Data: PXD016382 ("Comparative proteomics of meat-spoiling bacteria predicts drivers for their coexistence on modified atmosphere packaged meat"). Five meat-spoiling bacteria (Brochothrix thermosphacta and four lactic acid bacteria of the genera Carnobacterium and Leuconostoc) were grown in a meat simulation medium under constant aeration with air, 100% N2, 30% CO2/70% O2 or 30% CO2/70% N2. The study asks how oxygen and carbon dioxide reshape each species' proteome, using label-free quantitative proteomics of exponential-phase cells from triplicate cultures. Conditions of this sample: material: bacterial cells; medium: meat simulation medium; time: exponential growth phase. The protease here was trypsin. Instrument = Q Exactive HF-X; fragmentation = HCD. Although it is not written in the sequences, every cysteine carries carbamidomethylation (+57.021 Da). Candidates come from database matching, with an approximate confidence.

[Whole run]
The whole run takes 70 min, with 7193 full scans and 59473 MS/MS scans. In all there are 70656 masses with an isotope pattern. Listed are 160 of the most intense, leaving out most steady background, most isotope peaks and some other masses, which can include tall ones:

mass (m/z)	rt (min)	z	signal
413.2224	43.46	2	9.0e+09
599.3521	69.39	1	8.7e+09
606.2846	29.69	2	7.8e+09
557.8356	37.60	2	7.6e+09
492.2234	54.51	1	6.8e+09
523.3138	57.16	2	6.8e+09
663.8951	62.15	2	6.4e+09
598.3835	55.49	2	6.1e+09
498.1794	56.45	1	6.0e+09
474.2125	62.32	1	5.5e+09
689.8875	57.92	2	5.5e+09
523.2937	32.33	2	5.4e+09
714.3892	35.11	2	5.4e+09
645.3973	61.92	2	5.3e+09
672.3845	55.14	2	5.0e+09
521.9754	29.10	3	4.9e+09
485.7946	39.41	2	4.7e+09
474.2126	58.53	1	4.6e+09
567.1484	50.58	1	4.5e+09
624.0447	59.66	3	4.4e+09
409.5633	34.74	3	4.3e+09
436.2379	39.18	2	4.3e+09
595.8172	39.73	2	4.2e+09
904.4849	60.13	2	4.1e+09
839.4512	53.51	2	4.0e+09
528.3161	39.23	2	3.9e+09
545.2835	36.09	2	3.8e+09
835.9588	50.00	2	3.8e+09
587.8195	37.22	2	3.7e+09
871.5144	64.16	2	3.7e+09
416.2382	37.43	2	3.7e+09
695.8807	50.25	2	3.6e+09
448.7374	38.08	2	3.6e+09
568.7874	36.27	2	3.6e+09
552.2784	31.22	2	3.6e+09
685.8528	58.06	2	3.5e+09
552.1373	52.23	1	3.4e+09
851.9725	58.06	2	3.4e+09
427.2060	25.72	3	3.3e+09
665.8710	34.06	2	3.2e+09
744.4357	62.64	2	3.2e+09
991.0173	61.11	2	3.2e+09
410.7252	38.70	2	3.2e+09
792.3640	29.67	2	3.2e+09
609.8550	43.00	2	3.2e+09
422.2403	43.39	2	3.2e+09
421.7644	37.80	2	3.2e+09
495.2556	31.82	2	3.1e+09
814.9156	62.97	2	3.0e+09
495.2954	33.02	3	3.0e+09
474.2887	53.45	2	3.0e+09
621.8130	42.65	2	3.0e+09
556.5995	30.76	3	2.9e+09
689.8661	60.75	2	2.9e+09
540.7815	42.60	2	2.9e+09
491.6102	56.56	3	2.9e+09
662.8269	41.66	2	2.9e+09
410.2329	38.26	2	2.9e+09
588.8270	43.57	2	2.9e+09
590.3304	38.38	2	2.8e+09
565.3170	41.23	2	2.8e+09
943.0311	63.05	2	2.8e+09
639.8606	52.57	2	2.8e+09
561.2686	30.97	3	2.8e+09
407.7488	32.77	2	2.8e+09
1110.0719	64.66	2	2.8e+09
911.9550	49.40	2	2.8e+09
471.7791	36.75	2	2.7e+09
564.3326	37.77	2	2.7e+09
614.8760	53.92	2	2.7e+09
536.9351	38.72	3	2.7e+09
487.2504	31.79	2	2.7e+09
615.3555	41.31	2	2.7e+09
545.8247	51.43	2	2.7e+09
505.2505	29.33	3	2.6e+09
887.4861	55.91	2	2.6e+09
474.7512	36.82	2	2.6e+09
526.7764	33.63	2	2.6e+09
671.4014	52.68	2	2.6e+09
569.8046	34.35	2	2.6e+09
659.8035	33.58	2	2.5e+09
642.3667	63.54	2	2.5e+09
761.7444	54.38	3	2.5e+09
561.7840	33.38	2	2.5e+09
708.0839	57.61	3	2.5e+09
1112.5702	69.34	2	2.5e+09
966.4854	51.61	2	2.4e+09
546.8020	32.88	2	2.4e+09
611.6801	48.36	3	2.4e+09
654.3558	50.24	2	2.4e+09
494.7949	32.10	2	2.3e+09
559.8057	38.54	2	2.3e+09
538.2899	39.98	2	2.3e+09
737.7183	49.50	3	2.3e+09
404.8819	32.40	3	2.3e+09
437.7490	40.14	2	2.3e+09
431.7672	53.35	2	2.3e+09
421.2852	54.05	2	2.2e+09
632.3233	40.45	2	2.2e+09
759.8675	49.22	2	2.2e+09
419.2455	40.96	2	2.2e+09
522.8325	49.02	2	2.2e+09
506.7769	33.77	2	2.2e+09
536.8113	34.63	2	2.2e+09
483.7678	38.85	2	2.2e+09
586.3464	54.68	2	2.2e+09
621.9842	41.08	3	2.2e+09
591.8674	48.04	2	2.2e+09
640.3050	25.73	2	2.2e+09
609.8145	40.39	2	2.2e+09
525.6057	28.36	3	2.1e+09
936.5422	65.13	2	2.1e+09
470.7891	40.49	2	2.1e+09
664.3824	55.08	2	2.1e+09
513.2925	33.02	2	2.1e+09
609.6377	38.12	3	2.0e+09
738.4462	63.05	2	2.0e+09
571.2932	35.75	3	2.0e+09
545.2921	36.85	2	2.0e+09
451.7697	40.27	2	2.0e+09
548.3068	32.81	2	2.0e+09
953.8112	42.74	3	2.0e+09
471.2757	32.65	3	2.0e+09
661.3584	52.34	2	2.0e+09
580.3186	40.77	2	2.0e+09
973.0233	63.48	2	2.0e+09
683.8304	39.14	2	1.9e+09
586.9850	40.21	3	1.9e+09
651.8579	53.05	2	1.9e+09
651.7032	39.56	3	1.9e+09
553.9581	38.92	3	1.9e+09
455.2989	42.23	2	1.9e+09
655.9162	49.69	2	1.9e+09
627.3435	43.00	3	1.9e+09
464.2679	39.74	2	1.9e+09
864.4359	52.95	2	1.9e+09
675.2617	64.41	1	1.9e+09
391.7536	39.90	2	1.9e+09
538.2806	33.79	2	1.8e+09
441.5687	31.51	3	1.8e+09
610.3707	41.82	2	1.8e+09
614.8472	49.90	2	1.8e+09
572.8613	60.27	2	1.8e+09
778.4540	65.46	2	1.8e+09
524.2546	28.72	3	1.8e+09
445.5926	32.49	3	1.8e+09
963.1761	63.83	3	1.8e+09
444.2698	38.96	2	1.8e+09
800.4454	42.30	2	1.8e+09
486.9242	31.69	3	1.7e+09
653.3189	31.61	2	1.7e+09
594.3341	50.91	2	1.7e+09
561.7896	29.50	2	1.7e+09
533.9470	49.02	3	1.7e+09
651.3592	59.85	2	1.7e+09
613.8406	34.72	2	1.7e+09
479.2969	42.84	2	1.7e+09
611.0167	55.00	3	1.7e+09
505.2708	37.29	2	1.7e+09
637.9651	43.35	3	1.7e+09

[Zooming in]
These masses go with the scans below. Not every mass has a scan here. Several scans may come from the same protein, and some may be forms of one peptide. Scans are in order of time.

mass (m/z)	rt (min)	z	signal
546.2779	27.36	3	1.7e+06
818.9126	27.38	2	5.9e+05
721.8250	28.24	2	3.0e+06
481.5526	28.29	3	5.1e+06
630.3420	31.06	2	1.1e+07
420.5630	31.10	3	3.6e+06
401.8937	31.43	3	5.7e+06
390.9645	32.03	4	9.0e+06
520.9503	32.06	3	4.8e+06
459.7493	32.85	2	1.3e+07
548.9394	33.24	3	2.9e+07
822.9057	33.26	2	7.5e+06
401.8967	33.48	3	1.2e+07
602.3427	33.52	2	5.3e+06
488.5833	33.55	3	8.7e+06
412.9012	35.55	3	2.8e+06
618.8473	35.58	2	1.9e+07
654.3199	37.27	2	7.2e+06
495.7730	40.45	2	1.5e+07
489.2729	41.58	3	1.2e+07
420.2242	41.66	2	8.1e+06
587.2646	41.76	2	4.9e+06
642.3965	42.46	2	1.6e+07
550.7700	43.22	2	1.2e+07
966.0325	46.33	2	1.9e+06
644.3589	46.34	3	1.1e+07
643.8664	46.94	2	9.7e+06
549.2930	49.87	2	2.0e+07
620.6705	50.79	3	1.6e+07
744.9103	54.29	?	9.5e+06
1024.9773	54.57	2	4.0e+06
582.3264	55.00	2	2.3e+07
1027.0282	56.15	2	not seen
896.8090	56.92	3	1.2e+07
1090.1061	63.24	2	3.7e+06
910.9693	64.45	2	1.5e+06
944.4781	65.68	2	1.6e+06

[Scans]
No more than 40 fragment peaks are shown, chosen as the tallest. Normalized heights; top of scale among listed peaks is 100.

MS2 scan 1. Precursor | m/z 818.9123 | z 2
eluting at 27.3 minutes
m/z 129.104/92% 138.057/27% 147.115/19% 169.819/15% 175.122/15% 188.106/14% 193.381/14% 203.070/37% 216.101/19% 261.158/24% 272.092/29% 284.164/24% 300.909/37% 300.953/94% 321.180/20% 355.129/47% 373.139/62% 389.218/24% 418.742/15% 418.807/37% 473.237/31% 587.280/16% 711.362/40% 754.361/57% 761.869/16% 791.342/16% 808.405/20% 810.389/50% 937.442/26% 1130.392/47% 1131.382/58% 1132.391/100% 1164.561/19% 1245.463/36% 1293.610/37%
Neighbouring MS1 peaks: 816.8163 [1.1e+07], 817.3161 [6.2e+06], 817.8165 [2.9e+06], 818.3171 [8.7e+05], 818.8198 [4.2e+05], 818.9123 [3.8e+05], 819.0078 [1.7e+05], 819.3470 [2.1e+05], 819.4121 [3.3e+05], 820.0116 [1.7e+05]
Leading candidate: NTKENLEQYQQNK
Probability: 0.99
From: Chromosome partition protein Smc (smc, A0A7Z8CXQ5)
Fragment matches: 129.104 (y1-H2O) | 147.115 (y1) | 188.106 (a2) | 216.101 (b2) | 261.158 (y2) | 389.218 (y3) | 473.237 (b4) | 587.280 (b5) | 711.362 (y11++) | 761.869 (y12++) | 808.405 (y6) | 810.389 (parent-NH3++) | 937.442 (y7) | 1164.561 (y9) | 1293.610 (y10)

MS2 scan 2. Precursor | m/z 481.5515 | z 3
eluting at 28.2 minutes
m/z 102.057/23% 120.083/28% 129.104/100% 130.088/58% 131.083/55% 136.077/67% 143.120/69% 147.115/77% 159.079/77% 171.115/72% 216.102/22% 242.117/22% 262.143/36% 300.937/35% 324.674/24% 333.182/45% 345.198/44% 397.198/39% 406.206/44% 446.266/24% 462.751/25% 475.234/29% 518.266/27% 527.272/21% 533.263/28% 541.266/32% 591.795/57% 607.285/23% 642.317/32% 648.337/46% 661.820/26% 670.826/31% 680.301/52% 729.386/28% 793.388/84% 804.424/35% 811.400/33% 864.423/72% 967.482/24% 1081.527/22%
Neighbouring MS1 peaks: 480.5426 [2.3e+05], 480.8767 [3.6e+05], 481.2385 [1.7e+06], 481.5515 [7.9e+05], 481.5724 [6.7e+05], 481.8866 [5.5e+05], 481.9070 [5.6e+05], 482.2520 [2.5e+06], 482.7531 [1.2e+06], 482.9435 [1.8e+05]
Leading candidate: NDCELYSEKER
Probability: 0.99
From: Chromosome partition protein Smc (smc, A0A7Z8CXQ5)
Fragment matches: 102.057 (immonium E) | 136.077 (immonium Y) | 324.674 (y5++) | 397.198 (y6-H2O++) | 406.206 (y6++) | 462.751 (y7++) | 518.266 (y8-H2O++) | 527.272 (y8++) | 607.285 (y9++) | 648.337 (y5) | 793.388 (y6-H2O) | 811.400 (y6)
Another precursor seems to contribute: TGTTNYDDKIADK [z=3] - 147.115 (y1) | 159.079 (b2) | 262.143 (y2) | 333.182 (y3) | 446.266 (y4) | 804.424 (y7) | 967.482 (y8) | 1081.527 (y9)

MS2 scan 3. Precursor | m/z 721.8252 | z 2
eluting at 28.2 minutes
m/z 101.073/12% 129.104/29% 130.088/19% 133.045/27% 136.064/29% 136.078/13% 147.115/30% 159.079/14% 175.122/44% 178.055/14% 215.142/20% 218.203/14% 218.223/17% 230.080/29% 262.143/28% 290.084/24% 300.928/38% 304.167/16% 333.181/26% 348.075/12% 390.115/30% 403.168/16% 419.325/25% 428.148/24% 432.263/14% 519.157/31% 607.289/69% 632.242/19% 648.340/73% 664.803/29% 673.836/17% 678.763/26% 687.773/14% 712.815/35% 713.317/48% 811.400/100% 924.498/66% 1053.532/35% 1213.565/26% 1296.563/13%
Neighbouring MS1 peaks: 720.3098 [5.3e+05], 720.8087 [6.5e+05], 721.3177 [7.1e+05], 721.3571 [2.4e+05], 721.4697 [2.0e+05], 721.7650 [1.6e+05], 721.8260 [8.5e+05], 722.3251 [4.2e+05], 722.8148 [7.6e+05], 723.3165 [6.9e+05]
The same neutral mass as scan 2, in a different charge state and at about the same time. The peaks in common include that scan's y5, y6 and y9++.
Leading candidate: NDCELYSEKER
Probability: 0.99
From: Chromosome partition protein Smc (smc, A0A7Z8CXQ5)
Fragment matches: 133.045 (immonium C(cam)) | 136.078 (immonium Y) | 175.122 (y1) | 230.080 (b2) | 290.084 (int(CE)) | 304.167 (y2) | 390.115 (b3) | 403.168 (int(CEL)) | 432.263 (y3) | 519.157 (b4) | 607.289 (y9++) | 632.242 (b5) | 648.340 (y5) | 664.803 (y10++) | 712.815 (parent-H2O++) | 713.317 (parent-NH3++) | 811.400 (y6) | 924.498 (y7) | 1053.532 (y8) | 1213.565 (y9)

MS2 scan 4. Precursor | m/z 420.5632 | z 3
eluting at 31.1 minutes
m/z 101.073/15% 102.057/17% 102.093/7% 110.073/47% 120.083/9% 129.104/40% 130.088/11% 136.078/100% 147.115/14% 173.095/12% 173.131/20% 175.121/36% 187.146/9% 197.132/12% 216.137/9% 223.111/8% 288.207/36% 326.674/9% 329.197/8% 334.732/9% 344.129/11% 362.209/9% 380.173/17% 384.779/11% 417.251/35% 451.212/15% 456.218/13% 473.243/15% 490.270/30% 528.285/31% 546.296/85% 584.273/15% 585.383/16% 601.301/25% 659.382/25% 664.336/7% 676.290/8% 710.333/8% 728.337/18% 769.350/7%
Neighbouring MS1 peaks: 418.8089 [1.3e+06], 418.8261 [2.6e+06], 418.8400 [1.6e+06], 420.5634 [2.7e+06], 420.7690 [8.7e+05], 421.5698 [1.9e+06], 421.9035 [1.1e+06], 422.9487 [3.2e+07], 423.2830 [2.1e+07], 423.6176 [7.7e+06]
Leading candidate: KSEQQLEELR
Probability: 0.99
From: Chromosome partition protein Smc (smc, A0A7Z8CXQ5)
Fragment matches: 101.073 (immonium Q) | 102.057 (immonium E) | 173.095 (b3++) | 175.121 (y1) | 216.137 (b2) | 288.207 (y2) | 417.251 (y3) | 456.218 (b4-NH3) | 473.243 (b4) | 528.285 (y4-H2O) | 546.296 (y4) | 584.273 (b5-NH3) | 601.301 (b5) | 659.382 (y5)

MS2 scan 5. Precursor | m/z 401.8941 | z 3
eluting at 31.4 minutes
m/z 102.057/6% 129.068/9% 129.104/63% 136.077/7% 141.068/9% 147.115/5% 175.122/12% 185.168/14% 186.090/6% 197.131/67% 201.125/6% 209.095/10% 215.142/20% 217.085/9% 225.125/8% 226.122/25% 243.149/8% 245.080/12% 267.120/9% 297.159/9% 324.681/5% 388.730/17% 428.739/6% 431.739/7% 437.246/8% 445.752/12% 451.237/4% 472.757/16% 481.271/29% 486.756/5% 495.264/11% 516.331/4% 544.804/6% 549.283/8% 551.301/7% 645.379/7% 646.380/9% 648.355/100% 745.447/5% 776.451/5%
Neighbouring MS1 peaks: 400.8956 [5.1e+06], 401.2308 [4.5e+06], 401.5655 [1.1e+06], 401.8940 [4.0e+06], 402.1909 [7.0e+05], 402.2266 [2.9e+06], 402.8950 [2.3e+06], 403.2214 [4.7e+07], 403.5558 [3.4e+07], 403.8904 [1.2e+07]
Leading candidate: TLTEKEIDVR
Probability: 0.30
Alternatives: DILMERLTGR (confidence 0.05)
Different peptides fit this precursor.
From: Chromosome partition protein Smc (smc, A0A7Z8CXQ5), if the peptide is right
Fragment matches under the best match: 175.122 (y1) | 197.131 (b2-H2O) | 215.142 (b2) | 486.756 (y8-NH3++) | 495.264 (y8++)

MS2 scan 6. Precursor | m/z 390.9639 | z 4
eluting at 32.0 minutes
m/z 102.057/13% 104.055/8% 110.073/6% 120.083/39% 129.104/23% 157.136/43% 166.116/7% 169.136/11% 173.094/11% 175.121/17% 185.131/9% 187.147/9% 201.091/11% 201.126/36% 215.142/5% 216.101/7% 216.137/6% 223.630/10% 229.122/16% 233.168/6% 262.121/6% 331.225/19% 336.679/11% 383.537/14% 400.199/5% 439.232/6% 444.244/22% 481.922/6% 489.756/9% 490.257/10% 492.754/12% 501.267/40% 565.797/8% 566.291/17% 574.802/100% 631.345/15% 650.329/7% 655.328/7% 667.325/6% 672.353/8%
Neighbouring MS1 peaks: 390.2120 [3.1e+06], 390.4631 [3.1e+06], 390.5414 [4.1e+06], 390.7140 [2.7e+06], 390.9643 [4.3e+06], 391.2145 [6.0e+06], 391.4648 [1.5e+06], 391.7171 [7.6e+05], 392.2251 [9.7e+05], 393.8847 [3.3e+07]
Leading candidate: VEAIFNSKPEDRR
Probability: 0.99
From: Chromosome partition protein Smc (smc, A0A7Z8CXQ5)
Fragment matches: 102.057 (immonium E) | 120.083 (immonium F) | 157.136 (int(AI-CO)) | 166.116 (y2++) | 173.094 (int(EA-CO)) | 175.121 (y1) | 185.131 (int(AI)) | 201.091 (int(EA)) | 201.126 (a2) | 216.137 (int(SK)) | 223.630 (y3++) | 229.122 (b2) | 262.121 (int(FN)) | 331.225 (y2) | 336.679 (y5++) | 383.537 (y9+++) | 444.244 (y7++) | 492.754 (y8-NH3++) | 501.267 (y8++) | 565.797 (y9-H2O++) | 566.291 (y9-NH3++) | 574.802 (y9++) | 631.345 (y10++) | 655.328 (y5-NH3) | 672.353 (y5)

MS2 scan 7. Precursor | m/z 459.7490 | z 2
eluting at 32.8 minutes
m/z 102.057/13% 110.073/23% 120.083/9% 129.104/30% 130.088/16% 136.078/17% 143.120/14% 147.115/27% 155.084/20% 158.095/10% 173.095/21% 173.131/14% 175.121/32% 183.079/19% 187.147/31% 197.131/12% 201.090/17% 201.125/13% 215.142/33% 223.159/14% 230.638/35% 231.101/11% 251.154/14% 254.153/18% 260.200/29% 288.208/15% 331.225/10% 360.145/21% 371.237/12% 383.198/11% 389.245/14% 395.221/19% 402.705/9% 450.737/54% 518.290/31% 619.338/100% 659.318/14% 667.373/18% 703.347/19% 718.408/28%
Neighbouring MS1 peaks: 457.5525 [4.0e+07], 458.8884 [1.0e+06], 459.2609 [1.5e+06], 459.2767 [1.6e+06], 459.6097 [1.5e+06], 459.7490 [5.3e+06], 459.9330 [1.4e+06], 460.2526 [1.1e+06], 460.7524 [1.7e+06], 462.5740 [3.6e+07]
Leading candidate: EAVTEELK
Probability: 0.99
From: Chromosome partition protein Smc (smc, A0A7Z8CXQ5)
Fragment matches: 102.057 (a1) | 129.104 (y1-H2O) | 130.088 (y1-NH3) | 147.115 (y1) | 173.095 (a2) | 173.131 (int(VT-CO)) | 183.079 (b2-H2O) | 201.090 (b2) | 201.125 (int(VT)) | 231.101 (int(TE)) | 260.200 (y2) | 360.145 (int(TEE)) | 371.237 (y3-H2O) | 383.198 (b4-H2O) | 389.245 (y3) | 518.290 (y4) | 619.338 (y5) | 718.408 (y6)

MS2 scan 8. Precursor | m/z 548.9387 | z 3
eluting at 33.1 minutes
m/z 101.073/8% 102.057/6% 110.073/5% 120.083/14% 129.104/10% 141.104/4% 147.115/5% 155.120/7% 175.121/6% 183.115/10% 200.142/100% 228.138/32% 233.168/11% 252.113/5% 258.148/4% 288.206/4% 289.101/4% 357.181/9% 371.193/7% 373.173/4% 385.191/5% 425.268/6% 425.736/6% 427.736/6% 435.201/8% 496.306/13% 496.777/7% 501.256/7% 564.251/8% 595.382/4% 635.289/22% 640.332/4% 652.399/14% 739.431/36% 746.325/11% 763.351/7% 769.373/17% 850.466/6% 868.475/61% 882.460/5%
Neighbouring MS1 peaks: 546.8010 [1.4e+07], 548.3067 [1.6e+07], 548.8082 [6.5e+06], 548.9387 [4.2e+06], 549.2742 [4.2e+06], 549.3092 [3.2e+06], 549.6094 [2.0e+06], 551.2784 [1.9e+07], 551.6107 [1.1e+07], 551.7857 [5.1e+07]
Leading candidate: LFNHQELQAECQK
Probability: 0.99
From: Chromosome partition protein Smc (smc, A0A7Z8CXQ5)
Fragment matches: 101.073 (immonium Q) | 102.057 (immonium E) | 110.073 (immonium H) | 120.083 (immonium F) | 129.104 (y1-H2O) | 147.115 (y1) | 233.168 (a2) | 258.148 (y2-NH3) | 373.173 (y6-H2O++) | 385.191 (b6++) | 564.251 (y4) | 635.289 (y5) | 640.332 (b5) | 746.325 (y6-NH3) | 763.351 (y6) | 769.373 (b6) | 882.460 (b7)
Another precursor seems to contribute: NIESGVAHIR [z=2] - 175.121 (y1) | 228.138 (b2) | 288.206 (y2) | 357.181 (b3) | 425.268 (y3) | 496.306 (y4) | 652.399 (y6) | 739.431 (y7) | 868.475 (y8)

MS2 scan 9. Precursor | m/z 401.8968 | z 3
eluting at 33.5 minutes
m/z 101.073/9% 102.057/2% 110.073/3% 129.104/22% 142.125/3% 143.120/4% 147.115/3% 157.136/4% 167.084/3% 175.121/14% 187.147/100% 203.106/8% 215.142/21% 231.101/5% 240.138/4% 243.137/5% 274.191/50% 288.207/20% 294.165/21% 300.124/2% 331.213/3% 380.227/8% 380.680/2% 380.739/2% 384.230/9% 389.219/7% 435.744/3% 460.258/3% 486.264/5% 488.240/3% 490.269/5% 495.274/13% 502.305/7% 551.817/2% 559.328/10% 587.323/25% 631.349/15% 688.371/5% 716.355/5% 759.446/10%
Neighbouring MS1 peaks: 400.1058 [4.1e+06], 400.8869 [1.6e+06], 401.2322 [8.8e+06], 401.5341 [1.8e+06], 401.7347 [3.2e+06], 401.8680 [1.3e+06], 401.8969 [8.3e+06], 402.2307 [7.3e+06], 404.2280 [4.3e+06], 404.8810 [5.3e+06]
Leading candidate: TLTEKEIDVR
Probability: 0.99
From: Chromosome partition protein Smc (smc, A0A7Z8CXQ5)
Fragment matches: 102.057 (immonium E) | 175.121 (y1) | 187.147 (a2) | 203.106 (int(TE-CO)) | 215.142 (b2) | 231.101 (int(TE)) | 243.137 (int(EI)) | 274.191 (y2) | 380.227 (y6++) | 389.219 (y3) | 435.744 (y7-H2O++) | 486.264 (y8-H2O++) | 488.240 (int(TEKE)) | 495.274 (y8++) | 502.305 (y4) | 551.817 (y9++) | 631.349 (y5) | 759.446 (y6)

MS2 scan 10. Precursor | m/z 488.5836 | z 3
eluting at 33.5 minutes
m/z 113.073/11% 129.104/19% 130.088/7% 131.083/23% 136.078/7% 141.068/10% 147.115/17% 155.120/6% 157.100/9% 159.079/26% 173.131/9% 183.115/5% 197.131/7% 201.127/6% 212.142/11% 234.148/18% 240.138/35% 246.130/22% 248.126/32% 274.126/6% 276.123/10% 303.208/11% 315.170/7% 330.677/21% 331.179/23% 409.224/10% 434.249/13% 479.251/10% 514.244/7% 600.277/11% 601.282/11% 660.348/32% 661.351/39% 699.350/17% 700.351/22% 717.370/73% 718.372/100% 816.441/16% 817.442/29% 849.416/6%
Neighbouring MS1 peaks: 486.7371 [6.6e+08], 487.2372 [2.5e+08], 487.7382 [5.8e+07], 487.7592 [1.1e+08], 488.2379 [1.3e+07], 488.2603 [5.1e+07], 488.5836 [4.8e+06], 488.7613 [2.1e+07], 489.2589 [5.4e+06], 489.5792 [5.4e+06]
Leading candidate: QIEMLSSENEKR
Probability: 0.60
From: Chromosome partition protein Smc (smc, A0A7Z8CXQ5), if the peptide is right
Fragment matches: 849.416 (y7)

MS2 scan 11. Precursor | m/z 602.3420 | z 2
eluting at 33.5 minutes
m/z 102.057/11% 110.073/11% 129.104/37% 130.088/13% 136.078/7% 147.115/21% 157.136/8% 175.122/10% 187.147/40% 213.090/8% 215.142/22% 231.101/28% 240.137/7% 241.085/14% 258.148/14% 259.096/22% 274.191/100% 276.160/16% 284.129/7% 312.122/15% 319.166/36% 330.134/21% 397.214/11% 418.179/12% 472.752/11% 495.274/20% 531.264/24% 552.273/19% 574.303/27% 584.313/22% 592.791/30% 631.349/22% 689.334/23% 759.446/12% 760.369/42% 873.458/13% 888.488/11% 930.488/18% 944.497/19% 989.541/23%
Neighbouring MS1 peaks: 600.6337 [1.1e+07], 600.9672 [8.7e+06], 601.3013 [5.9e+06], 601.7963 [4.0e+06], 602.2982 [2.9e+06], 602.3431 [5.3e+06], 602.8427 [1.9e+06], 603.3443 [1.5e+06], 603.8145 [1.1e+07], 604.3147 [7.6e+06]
Same neutral mass as scan 9, at another charge and at about the same time. Shared peaks include that scan's b2, y1, y2, y5, y6 and y8++.
Leading candidate: TLTEKEIDVR
Probability: 0.99
From: Chromosome partition protein Smc (smc, A0A7Z8CXQ5)
Fragment matches: 102.057 (immonium E) | 175.122 (y1) | 187.147 (a2) | 215.142 (b2) | 274.191 (y2) | 495.274 (y8++) | 631.349 (y5) | 759.446 (y6) | 888.488 (y7) | 930.488 (b8) | 989.541 (y8)
Another precursor seems to contribute: EEAIAHFEEK [z=2] - 147.115 (y1) | 259.096 (b2) | 276.160 (y2) | 330.134 (b3) | 552.273 (y4) | 689.334 (y5) | 760.369 (y6) | 873.458 (y7) | 944.497 (y8)

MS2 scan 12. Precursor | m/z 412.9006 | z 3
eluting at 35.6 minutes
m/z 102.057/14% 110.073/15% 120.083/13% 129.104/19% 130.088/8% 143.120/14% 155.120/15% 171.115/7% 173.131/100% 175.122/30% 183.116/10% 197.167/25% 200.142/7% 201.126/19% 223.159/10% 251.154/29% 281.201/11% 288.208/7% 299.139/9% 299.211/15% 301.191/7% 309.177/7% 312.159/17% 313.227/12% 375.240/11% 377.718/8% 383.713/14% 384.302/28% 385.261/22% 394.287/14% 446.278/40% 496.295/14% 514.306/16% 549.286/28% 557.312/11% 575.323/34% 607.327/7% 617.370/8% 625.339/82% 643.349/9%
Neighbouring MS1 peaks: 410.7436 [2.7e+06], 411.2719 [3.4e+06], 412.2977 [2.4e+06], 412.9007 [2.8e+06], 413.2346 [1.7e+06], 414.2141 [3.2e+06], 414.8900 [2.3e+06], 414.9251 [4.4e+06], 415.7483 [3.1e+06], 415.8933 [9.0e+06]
Leading candidate: HLPSNIEATVR
Probability: 0.99
From: Chromosome partition protein Smc (smc, A0A7Z8CXQ5)
Fragment matches: 102.057 (immonium E) | 110.073 (immonium H) | 175.122 (y1) | 223.159 (a2) | 251.154 (b2) | 299.139 (int(PSN)) | 375.240 (y3) | 446.278 (y4) | 549.286 (b5) | 557.312 (y5-H2O) | 575.323 (y5)

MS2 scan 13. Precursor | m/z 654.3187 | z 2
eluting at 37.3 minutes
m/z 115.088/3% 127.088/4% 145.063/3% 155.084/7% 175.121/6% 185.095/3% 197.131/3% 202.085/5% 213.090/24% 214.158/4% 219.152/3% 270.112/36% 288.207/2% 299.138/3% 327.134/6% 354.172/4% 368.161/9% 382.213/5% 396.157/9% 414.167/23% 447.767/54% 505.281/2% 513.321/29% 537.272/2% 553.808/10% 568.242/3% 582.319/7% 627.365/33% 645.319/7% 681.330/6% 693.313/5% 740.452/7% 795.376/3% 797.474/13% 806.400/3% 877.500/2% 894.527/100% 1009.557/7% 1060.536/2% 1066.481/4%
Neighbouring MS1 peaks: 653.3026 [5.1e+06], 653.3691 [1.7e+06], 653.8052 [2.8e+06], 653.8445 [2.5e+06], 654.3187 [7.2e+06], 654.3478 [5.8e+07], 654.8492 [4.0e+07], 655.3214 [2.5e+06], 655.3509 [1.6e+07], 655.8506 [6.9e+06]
Leading candidate: QIEMLSSENEK
Probability: 0.90
From: Chromosome partition protein Smc (smc, A0A7Z8CXQ5)
Fragment matches: 214.158 (a2) | 354.172 (b3-NH3) | 645.319 (parent-H2O++) | 693.313 (y6) | 806.400 (y7) | 1066.481 (y9)

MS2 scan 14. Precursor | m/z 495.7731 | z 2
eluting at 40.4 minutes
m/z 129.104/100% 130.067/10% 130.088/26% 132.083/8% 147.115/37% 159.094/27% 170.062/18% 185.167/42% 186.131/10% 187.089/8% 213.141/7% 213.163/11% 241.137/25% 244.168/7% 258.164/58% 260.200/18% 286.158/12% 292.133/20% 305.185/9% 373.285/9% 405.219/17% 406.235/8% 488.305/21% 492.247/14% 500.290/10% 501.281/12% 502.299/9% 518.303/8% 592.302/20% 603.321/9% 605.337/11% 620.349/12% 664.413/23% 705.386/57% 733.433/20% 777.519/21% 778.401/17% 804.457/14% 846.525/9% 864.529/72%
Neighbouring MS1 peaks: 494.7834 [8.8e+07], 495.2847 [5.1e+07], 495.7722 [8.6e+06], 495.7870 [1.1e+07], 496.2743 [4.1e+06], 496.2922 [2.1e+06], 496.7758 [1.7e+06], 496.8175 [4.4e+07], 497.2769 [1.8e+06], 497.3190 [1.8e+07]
Leading candidate: WVLGETSAK
Probability: 0.99
From: Chromosome partition protein Smc (smc, A0A7Z8CXQ5)
Fragment matches: 129.104 (y1-H2O) | 130.088 (y1-NH3) | 147.115 (y1) | 159.094 (immonium W) | 258.164 (a2) | 286.158 (b2) | 305.185 (y3) | 406.235 (y4) | 592.302 (y6) | 705.386 (y7) | 804.457 (y8)

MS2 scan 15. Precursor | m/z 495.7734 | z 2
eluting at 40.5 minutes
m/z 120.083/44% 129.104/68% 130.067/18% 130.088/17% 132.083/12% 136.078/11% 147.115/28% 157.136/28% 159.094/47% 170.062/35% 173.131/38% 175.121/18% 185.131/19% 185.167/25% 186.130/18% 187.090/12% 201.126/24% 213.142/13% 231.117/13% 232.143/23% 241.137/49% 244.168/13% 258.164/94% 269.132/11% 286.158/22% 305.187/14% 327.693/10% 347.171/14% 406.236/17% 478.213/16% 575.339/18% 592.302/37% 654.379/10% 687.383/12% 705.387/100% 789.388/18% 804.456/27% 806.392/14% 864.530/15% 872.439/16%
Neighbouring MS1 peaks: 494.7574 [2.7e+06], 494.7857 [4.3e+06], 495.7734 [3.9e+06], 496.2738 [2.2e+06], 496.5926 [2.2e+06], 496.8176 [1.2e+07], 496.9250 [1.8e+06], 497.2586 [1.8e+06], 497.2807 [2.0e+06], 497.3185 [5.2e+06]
The same precursor as scan 14 and at about the same time. The peaks in common include scan 14's b2, y1, y3, y4, y6, y7 and y8.
Leading candidate: WVLGETSAK
Probability: 0.99
From: Chromosome partition protein Smc (smc, A0A7Z8CXQ5)
Fragment matches: 129.104 (y1-H2O) | 130.088 (y1-NH3) | 147.115 (y1) | 159.094 (immonium W) | 201.126 (y2-NH3) | 258.164 (a2) | 286.158 (b2) | 305.187 (y3) | 406.236 (y4) | 592.302 (y6) | 687.383 (y7-H2O) | 705.387 (y7) | 804.456 (y8)

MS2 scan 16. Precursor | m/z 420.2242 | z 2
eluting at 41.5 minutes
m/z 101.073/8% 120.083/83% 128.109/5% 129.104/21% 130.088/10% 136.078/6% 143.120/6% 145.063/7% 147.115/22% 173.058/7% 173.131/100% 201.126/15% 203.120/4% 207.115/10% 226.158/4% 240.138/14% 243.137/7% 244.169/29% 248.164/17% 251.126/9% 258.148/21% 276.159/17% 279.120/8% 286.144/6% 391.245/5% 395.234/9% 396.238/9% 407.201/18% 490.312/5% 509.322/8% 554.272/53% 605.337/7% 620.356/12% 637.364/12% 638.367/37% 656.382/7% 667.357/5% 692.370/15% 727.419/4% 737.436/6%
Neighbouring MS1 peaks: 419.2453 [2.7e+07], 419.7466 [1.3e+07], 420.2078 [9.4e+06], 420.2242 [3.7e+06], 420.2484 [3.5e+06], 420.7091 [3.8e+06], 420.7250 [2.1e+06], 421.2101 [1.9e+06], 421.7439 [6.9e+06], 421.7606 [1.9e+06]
Leading candidate: FSDVFPK
Probability: 0.99
From: Chromosome partition protein Smc (smc, A0A7Z8CXQ5)
Fragment matches: 120.083 (immonium F) | 129.104 (y1-H2O) | 130.088 (y1-NH3) | 147.115 (y1) | 207.115 (a2) | 226.158 (y2-H2O) | 244.169 (y2) | 490.312 (y4) | 605.337 (y5) | 692.370 (y6)

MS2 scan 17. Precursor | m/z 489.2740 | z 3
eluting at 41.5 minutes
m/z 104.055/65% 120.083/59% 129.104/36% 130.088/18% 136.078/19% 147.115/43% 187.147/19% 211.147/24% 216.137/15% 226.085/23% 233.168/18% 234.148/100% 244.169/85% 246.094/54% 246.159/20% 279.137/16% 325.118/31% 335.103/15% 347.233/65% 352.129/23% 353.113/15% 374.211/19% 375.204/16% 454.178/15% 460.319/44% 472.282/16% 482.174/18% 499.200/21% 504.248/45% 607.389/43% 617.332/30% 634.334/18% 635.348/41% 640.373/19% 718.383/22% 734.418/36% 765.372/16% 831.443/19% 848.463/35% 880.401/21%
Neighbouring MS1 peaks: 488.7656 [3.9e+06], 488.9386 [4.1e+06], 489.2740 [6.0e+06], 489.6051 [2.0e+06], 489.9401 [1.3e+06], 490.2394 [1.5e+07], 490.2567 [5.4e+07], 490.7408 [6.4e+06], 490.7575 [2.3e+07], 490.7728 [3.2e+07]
Leading candidate: ANHPLTLTLEEAR isolated at M+1
Probability: 0.99
From: Chromosome partition protein Smc (smc, A0A7Z8CXQ5)
Fragment matches: 246.159 (y2) | 374.211 (b7++) | 375.204 (y3) | 472.282 (b9-H2O++) | 504.248 (y4) | 617.332 (y5) | 634.334 (b6) | 640.373 (y11++) | 718.383 (y6) | 831.443 (b8-NH3) | 848.463 (b8)

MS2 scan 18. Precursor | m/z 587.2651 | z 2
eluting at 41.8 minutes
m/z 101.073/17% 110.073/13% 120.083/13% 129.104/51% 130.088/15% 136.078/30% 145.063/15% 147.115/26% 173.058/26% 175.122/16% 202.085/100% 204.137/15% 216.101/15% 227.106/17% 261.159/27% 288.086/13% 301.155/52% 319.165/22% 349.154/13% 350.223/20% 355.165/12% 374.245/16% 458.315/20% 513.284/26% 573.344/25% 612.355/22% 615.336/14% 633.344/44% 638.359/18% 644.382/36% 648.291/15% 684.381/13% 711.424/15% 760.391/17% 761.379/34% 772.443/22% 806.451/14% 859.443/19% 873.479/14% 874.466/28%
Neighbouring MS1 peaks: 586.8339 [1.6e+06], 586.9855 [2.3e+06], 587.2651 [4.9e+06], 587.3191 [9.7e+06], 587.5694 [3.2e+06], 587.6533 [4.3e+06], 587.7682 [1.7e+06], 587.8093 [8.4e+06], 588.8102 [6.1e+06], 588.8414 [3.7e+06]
Leading candidate: N(deam)GDSDFYLNK
Probability: 0.98
From: Chromosome partition protein Smc (smc, A0A7Z8CXQ5)
Fragment matches: 120.083 (immonium F) | 129.104 (y1-H2O) | 130.088 (y1-NH3) | 136.078 (immonium Y) | 145.063 (a2) | 147.115 (y1) | 173.058 (b2) | 261.159 (y2) | 288.086 (b3) | 374.245 (y3) | 684.381 (y5)

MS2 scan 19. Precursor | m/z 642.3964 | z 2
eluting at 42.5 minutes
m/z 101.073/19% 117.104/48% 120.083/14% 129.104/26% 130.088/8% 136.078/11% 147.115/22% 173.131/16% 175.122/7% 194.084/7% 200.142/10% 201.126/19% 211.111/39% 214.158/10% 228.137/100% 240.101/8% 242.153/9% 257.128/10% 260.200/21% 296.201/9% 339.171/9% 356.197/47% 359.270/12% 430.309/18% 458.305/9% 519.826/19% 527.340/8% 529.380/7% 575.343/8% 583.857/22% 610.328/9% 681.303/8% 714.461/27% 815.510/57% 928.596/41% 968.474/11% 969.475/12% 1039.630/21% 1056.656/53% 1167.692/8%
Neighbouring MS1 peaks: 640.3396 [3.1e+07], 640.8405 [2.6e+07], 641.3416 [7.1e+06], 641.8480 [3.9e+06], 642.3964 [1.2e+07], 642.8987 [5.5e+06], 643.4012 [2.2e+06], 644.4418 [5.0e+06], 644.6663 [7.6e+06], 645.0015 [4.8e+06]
Leading candidate: VQQLTANVAVIK
Probability: 0.99
From: Chromosome partition protein Smc (smc, A0A7Z8CXQ5)
Fragment matches: 101.073 (immonium Q) | 129.104 (y1-H2O) | 130.088 (y1-NH3) | 147.115 (y1) | 200.142 (a2) | 211.111 (b2-NH3) | 214.158 (int(QL-CO)) | 228.137 (b2) | 242.153 (int(QL)) | 257.128 (int(QQ)) | 260.200 (y2) | 339.171 (b3-NH3) | 356.197 (b3) | 359.270 (y3) | 430.309 (y4) | 519.826 (y10-H2O++) | 529.380 (y5) | 583.857 (y11-H2O++) | 714.461 (y7) | 815.510 (y8) | 928.596 (y9) | 1039.630 (y10-NH3) | 1056.656 (y10) | 1167.692 (y11-NH3)

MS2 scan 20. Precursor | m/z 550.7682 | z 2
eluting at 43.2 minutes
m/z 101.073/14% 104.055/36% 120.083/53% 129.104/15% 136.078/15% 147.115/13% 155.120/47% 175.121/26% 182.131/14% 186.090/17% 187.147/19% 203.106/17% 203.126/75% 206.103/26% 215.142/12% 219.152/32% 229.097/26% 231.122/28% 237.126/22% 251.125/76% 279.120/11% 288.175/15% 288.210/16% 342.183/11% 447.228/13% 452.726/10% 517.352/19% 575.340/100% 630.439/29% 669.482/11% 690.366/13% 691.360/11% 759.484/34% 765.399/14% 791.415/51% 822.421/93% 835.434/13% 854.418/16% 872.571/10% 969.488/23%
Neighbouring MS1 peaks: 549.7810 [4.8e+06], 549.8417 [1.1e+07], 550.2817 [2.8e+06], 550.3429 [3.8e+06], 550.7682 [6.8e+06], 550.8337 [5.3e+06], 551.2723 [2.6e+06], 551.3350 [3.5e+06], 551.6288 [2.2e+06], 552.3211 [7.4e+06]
Leading candidate: MFGGGYAELR
Probability: 0.90
From: Chromosome partition protein Smc (smc, A0A7Z8CXQ5)
Fragment matches: 104.055 (immonium M) | 120.083 (immonium F) | 136.078 (immonium Y) | 175.121 (y1) | 251.125 (a2) | 279.120 (b2) | 288.210 (y2) | 690.366 (y6-H2O) | 765.399 (y7) | 822.421 (y8) | 969.488 (y9)

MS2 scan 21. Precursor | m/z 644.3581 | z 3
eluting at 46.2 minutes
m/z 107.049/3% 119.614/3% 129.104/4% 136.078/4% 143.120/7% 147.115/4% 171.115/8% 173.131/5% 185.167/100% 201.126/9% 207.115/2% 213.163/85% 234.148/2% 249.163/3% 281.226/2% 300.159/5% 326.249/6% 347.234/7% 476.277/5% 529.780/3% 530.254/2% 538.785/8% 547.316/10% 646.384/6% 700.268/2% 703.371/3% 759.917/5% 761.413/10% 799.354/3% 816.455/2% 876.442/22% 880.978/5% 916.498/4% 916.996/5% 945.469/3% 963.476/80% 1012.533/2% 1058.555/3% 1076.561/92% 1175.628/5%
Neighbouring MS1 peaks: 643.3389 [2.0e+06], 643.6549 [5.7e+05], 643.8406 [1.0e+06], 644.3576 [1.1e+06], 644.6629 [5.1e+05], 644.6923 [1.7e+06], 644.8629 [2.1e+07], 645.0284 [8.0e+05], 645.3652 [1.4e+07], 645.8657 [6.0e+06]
Leading candidate: VAELLSEKETLENQLSK
Probability: 0.90
From: Chromosome partition protein Smc (smc, A0A7Z8CXQ5)
Fragment matches: 129.104 (y1-H2O) | 143.120 (a2) | 147.115 (y1) | 171.115 (b2) | 234.148 (y2) | 300.159 (b3) | 347.234 (y3) | 703.371 (y12++) | 759.917 (y13++) | 816.455 (y14++) | 880.978 (y15++) | 916.498 (y16++) | 916.996 (y16++ M+1)
Another precursor seems to contribute: LVISDDVAETVK [z=2] - 213.163 (b2) | 326.249 (b3) | 476.277 (y4) | 547.316 (y5) | 646.384 (y6) | 761.413 (y7) | 876.442 (y8) | 963.476 (y9) | 1076.561 (y10) | 1175.628 (y11)

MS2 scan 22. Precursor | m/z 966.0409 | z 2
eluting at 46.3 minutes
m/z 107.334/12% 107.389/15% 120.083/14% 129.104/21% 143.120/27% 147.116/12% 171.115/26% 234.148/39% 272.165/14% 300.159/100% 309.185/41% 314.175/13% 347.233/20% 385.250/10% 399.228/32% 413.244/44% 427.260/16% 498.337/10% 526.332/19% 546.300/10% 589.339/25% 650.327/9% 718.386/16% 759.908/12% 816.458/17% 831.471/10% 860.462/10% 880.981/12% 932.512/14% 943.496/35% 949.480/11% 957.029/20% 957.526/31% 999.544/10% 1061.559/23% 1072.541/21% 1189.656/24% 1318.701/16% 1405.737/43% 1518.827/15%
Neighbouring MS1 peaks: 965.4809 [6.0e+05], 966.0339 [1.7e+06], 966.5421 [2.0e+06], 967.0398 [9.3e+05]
Same neutral mass as scan 21, at another charge and at about the same time. The peaks in common include that scan's b2, b3, y1, y2, y3, y13++, y14++ and y15++.
Leading candidate: VAELLSEKETLENQLSK
Probability: 0.90
From: Chromosome partition protein Smc (smc, A0A7Z8CXQ5)
Fragment matches: 129.104 (y1-H2O) | 143.120 (a2) | 147.116 (y1) | 171.115 (b2) | 234.148 (y2) | 272.165 (a3) | 300.159 (b3) | 314.175 (int(AEL)) | 347.233 (y3) | 385.250 (a4) | 413.244 (b4) | 427.260 (int(AELL)) | 498.337 (a5) | 526.332 (b5) | 589.339 (y5) | 718.386 (y6) | 759.908 (y13++) | 816.458 (y14++) | 831.471 (y7) | 880.981 (y15++) | 932.512 (y8) | 957.029 (parent-H2O++) | 957.526 (parent-NH3++) | 999.544 (b9) | 1061.559 (y9) | 1189.656 (y10) | 1318.701 (y11) | 1405.737 (y12) | 1518.827 (y13)

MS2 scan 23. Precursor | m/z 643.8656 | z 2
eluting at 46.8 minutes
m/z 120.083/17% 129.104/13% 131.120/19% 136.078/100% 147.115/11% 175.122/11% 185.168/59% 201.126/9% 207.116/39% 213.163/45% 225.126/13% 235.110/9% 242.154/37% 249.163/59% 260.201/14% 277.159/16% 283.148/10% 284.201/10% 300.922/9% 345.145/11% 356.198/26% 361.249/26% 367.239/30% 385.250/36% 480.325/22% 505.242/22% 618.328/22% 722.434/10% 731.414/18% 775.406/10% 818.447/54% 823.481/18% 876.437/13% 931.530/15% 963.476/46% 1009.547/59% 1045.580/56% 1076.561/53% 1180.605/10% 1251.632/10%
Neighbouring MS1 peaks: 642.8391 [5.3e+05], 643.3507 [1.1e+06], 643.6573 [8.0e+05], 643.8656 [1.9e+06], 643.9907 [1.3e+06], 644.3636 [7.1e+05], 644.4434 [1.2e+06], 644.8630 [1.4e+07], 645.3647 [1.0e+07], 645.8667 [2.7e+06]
Leading candidate: LQNLSLLSGGER
Probability: 0.99
From: Chromosome partition protein Smc (smc, A0A7Z8CXQ5)
Fragment matches: 175.122 (y1) | 225.126 (b2-NH3) | 242.154 (b2) | 356.198 (b3) | 505.242 (y5) | 618.328 (y6) | 731.414 (y7) | 818.447 (y8) | 931.530 (y9) | 1045.580 (y10)

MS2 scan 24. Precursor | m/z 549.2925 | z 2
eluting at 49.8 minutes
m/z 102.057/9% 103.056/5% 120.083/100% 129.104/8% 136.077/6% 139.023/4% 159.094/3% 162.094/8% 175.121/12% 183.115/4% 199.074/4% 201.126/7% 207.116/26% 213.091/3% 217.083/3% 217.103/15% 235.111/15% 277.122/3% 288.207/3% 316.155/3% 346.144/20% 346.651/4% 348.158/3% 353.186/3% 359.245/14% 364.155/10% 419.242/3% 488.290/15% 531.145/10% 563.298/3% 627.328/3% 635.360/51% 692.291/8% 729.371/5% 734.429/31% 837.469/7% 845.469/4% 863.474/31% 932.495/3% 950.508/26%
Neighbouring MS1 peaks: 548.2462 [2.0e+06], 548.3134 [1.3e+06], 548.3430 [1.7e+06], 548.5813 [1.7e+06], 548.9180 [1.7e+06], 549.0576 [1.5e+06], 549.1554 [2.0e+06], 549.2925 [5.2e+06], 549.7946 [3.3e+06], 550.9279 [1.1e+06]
Leading candidate: FSEVFEAIR
Probability: 0.99
From: Chromosome partition protein Smc (smc, A0A7Z8CXQ5)
Fragment matches: 102.057 (immonium E) | 120.083 (immonium F) | 175.121 (y1) | 199.074 (int(SE-H2O)) | 207.116 (a2) | 217.083 (int(SE)) | 217.103 (b2-H2O) | 235.111 (b2) | 277.122 (int(FE)) | 288.207 (y2) | 316.155 (int(SEV)) | 346.144 (b3-H2O) | 348.158 (int(FEA)) | 359.245 (y3) | 364.155 (b3) | 488.290 (y4) | 635.360 (y5) | 734.429 (y6) | 845.469 (y7-H2O) | 863.474 (y7) | 932.495 (y8-H2O) | 950.508 (y8)

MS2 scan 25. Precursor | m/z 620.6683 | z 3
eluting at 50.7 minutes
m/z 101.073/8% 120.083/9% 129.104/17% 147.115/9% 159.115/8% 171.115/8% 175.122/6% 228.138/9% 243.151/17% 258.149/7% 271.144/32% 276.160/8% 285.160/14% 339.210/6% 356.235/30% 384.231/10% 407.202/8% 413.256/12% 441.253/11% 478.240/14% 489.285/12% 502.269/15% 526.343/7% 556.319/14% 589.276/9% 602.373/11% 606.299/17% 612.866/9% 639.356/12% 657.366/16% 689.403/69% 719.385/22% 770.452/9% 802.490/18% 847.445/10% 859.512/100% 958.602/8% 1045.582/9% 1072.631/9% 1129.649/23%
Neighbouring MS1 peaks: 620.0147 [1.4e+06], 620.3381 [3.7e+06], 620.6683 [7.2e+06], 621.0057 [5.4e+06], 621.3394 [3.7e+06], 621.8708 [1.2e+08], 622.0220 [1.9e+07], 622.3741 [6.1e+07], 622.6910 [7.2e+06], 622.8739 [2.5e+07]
Leading candidate: KNELATLNQQIQAMEK isolated at M+1
Probability: 0.90
From: Chromosome partition protein Smc (smc, A0A7Z8CXQ5)
Fragment matches: 101.073 (immonium Q) | 129.104 (y1-H2O) | 147.115 (y1) | 243.151 (b2) | 258.149 (y2-H2O) | 276.160 (y2) | 407.202 (y3) | 441.253 (int(QIQA)) | 478.240 (y4) | 556.319 (b5) | 589.276 (y5-NH3) | 606.299 (y5) | 639.356 (b6-H2O) | 657.366 (b6) | 719.385 (y6) | 770.452 (b7) | 847.445 (y7)

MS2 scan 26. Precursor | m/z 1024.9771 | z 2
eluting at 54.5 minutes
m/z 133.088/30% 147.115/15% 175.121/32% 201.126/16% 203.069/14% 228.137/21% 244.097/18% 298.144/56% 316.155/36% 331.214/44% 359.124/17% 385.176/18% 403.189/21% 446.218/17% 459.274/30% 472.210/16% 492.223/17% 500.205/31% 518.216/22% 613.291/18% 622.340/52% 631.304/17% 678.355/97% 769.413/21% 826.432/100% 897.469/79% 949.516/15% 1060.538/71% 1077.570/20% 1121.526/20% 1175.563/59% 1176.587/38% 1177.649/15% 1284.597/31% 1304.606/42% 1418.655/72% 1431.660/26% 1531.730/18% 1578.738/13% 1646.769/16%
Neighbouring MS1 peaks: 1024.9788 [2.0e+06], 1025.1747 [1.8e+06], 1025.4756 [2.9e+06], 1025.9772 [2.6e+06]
Leading candidate: DSLSDLNEDYAGFYQGVR
Probability: 0.99
From: Chromosome partition protein Smc (smc, A0A7Z8CXQ5)
Fragment matches: 175.121 (y1) | 201.126 (int(SL)) | 203.069 (b2) | 228.137 (int(LN)) | 244.097 (int(NE)) | 298.144 (b3-H2O) | 316.155 (b3) | 331.214 (y3) | 359.124 (int(NED)) | 385.176 (b4-H2O) | 403.189 (b4) | 459.274 (y4) | 500.205 (b5-H2O) | 518.216 (b5) | 613.291 (b6-H2O) | 622.340 (y5) | 631.304 (b6) | 769.413 (y6) | 826.432 (y7) | 897.469 (y8) | 1060.538 (y9) | 1175.563 (y10) | 1304.606 (y11) | 1418.655 (y12) | 1531.730 (y13) | 1646.769 (y14)
Another precursor seems to contribute: LDDGAFFYEEDQQMTIK [z=2] - 147.115 (y1) | 472.210 (b5) | 1121.526 (y9) | 1284.597 (y10) | 1431.660 (y11) | 1578.738 (y12)

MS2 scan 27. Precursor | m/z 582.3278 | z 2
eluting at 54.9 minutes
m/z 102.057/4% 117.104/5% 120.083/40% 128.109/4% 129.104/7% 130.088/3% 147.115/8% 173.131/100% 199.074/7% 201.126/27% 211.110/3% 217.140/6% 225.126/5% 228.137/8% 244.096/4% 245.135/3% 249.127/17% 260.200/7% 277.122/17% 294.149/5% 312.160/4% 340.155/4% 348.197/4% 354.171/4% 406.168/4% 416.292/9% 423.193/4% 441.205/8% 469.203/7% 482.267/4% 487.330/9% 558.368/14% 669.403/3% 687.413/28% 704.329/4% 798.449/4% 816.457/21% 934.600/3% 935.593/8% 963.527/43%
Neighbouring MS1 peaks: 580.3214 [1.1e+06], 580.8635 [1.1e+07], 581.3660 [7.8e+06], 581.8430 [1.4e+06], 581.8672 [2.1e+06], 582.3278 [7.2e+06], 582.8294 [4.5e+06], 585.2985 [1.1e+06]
Leading candidate: SIFEEAAGVLK
Probability: 0.99
From: Chromosome partition protein Smc (smc, A0A7Z8CXQ5)
Fragment matches: 102.057 (immonium E) | 120.083 (immonium F) | 129.104 (y1-H2O) | 130.088 (y1-NH3) | 147.115 (y1) | 173.131 (a2) | 201.126 (b2) | 228.137 (int(AGV)) | 249.127 (int(FE-CO)) | 260.200 (y2) | 277.122 (int(FE)) | 348.197 (b3) | 406.168 (int(FEE)) | 416.292 (y4) | 482.267 (y9++) | 487.330 (y5) | 558.368 (y6) | 669.403 (y7-H2O) | 687.413 (y7) | 798.449 (y8-H2O) | 816.457 (y8) | 963.527 (y9)

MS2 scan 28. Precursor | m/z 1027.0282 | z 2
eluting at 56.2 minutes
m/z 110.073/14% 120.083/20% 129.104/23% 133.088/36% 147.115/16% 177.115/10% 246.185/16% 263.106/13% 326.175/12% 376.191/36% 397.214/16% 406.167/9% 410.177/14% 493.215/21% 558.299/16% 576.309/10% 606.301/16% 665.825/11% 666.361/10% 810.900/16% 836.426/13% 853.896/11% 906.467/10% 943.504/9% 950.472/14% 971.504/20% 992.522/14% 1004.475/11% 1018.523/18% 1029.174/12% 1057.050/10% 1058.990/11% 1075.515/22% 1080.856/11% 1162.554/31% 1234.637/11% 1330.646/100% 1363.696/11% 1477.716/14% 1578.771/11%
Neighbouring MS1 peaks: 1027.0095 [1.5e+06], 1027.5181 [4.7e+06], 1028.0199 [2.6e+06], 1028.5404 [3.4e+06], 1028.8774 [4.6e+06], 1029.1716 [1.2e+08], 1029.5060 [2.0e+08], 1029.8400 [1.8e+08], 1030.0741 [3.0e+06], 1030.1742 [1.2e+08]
Leading candidate: ELTAFQEELSEMKEQLK
Probability: 0.90
From: Chromosome partition protein Smc (smc, A0A7Z8CXQ5)
Fragment matches: 120.083 (immonium F) | 147.115 (y1) | 326.175 (b3-H2O) | 397.214 (b4-H2O) | 810.900 (y13-H2O++) | 992.522 (y8) | 1234.637 (y10) | 1363.696 (y11)

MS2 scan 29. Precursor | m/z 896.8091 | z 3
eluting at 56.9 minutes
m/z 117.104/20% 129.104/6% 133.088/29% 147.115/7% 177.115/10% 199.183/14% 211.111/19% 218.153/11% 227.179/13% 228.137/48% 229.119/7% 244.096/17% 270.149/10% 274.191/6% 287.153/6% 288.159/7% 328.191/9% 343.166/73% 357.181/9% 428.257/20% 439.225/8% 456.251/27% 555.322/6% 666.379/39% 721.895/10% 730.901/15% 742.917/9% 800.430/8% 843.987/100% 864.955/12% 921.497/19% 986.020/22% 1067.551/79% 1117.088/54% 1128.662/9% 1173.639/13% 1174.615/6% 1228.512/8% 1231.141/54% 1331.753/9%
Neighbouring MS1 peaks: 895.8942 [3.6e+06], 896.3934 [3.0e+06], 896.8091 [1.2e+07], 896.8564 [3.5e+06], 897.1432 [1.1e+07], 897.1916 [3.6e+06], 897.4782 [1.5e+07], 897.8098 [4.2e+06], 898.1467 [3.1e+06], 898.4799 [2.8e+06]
Leading candidate: VQDIVYELEDQVEPLREQSSIAK
Probability: 0.99
From: Chromosome partition protein Smc (smc, A0A7Z8CXQ5)
Fragment matches: 129.104 (y1-H2O) | 147.115 (y1) | 211.111 (b2-NH3) | 218.153 (y2) | 228.137 (b2) | 229.119 (int(DI)) | 244.096 (int(QD)) | 270.149 (int(SSI-H2O)) | 288.159 (int(SSI)) | 328.191 (int(DIV)) | 343.166 (b3) | 357.181 (int(QDI)) | 428.257 (a4) | 439.225 (b4-NH3) | 456.251 (b4) | 555.322 (b5) | 742.917 (y13++) | 800.430 (y14++) | 864.955 (y15++) | 921.497 (y16++) | 986.020 (y17++) | 1067.551 (y18++) | 1117.088 (y19++) | 1128.662 (y10) | 1173.639 (y20++) | 1231.141 (y21++)

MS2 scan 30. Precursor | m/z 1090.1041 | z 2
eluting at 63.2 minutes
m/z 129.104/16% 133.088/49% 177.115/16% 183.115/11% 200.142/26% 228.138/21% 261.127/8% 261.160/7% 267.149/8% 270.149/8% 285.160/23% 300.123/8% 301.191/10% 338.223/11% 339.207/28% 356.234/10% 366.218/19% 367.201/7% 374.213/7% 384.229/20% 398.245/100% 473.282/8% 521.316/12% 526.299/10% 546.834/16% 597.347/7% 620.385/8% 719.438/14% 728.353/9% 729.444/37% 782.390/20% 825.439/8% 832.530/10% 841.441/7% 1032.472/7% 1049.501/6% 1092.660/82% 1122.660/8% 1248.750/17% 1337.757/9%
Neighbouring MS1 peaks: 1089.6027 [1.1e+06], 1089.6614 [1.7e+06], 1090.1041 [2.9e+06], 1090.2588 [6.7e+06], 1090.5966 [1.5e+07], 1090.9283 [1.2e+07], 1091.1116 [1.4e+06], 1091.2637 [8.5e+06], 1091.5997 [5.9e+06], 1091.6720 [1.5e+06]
Leading candidate: LSDPSDLLNTGIEIIAQPPGK isolated at M+1
Probability: 0.90
From: Chromosome partition protein Smc (smc, A0A7Z8CXQ5)
Fragment matches: 129.104 (y1-H2O) | 183.115 (b2-H2O) | 300.123 (int(SDP)) | 301.191 (y3) | 398.245 (y4) | 526.299 (y5) | 597.347 (y6) | 728.353 (b7) | 841.441 (b8) | 1122.660 (y11) | 1337.757 (y13)

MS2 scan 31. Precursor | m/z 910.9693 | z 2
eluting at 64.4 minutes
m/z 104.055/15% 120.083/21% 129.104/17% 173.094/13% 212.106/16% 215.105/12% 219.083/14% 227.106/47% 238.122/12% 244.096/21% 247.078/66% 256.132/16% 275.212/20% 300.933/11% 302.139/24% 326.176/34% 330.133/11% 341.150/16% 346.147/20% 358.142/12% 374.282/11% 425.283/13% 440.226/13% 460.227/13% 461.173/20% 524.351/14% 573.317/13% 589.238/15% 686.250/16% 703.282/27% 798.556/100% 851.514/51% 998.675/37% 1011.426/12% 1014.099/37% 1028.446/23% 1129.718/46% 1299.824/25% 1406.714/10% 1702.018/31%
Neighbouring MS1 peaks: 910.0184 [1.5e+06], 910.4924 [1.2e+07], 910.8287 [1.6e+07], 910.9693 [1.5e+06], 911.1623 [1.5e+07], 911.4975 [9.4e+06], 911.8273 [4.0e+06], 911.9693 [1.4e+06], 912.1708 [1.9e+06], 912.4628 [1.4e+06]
Leading candidate: TAEIEAEMLLIEAEMK
Probability: 0.60
From: Chromosome partition protein Smc (smc, A0A7Z8CXQ5), if the peptide is right
Fragment matches: 104.055 (immonium M) | 173.094 (b2) | 302.139 (b3) | 460.227 (y4-H2O) | 1406.714 (y12)

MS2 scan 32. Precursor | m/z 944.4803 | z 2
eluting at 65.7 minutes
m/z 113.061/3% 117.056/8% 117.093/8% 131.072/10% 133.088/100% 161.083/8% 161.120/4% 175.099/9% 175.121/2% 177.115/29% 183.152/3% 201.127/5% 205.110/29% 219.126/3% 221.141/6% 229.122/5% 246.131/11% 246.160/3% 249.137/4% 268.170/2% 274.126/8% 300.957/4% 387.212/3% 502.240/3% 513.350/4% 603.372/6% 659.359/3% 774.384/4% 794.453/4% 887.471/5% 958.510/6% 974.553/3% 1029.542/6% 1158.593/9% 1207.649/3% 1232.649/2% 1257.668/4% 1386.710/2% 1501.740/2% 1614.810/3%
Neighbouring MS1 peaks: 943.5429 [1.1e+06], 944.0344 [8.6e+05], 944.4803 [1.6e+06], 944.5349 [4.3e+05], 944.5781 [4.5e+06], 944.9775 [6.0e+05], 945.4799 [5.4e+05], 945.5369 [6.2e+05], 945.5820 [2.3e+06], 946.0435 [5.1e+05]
Leading candidate: CILDEVEAALDEANVAR
Probability: 0.90
From: Chromosome partition protein Smc (smc, A0A7Z8CXQ5)
Fragment matches: 175.121 (y1) | 246.131 (a2) | 246.160 (y2) | 274.126 (b2) | 387.212 (b3) | 502.240 (b4) | 659.359 (y6) | 774.384 (y7) | 887.471 (y8) | 958.510 (y9) | 1029.542 (y10) | 1158.593 (y11) | 1257.668 (y12) | 1386.710 (y13) | 1501.740 (y14) | 1614.810 (y15)

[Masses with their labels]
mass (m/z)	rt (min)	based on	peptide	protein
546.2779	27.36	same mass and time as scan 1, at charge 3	NTKENLEQYQQNK	smc
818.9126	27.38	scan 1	NTKENLEQYQQNK	smc
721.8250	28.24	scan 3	NDCELYSEKER	smc
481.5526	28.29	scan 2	NDCELYSEKER	smc
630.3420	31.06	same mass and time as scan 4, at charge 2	KSEQQLEELR	smc
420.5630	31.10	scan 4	KSEQQLEELR	smc
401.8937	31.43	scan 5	TLTEKEIDVR (only a guess)	smc, if the peptide is right
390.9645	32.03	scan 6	VEAIFNSKPEDRR	smc
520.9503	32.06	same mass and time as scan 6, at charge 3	VEAIFNSKPEDRR	smc
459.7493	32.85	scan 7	EAVTEELK	smc
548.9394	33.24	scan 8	LFNHQELQAECQK	smc
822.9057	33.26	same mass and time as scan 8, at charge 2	LFNHQELQAECQK	smc
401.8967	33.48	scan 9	TLTEKEIDVR	smc
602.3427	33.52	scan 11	TLTEKEIDVR	smc
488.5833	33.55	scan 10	QIEMLSSENEKR (uncertain)	smc, if the peptide is right
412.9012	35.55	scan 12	HLPSNIEATVR	smc
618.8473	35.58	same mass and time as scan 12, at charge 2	HLPSNIEATVR	smc
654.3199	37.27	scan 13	QIEMLSSENEK	smc
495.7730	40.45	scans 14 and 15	WVLGETSAK	smc
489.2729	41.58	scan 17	ANHPLTLTLEEAR isolated at M+1	smc
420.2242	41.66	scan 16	FSDVFPK	smc
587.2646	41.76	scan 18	N(deam)GDSDFYLNK	smc
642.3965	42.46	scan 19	VQQLTANVAVIK	smc
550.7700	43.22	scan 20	MFGGGYAELR	smc
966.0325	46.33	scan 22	VAELLSEKETLENQLSK	smc
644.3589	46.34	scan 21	VAELLSEKETLENQLSK	smc
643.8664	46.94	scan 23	LQNLSLLSGGER	smc
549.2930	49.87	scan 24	FSEVFEAIR	smc
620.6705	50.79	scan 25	KNELATLNQQIQAMEK isolated at M+1	smc
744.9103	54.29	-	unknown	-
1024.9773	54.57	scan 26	DSLSDLNEDYAGFYQGVR	smc
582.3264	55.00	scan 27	SIFEEAAGVLK	smc
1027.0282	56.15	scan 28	ELTAFQEELSEMKEQLK	smc
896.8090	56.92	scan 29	VQDIVYELEDQVEPLREQSSIAK	smc
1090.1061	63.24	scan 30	LSDPSDLLNTGIEIIAQPPGK isolated at M+1	smc
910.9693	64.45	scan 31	TAEIEAEMLLIEAEMK (uncertain)	smc, if the peptide is right
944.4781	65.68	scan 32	CILDEVEAALDEANVAR	smc

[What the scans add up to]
- Scans 1, 2, 3, 4, 6, 7, 8, 9, 11, 12, 13, 14, 15, 16, 17, 18, 19, 20, 21, 22, 23, 24, 25, 26, 27, 28, 29, 30 and 32: 25 peptides of Chromosome partition protein Smc (smc, A0A7Z8CXQ5). These scans cover residues 46-54, 107-116, 146-169, 191-213, 247-263, 313-325, 435-442, 452-464, 491-508, 584-594, 677-702, 710-719, 734-744, 791-801, 813-824, 876-892, 959-971, 1034-1042, 1045-1082, 1084-1095 and 1115-1131 of its 1192 residues. Scans 5, 10 and 31 may belong here too.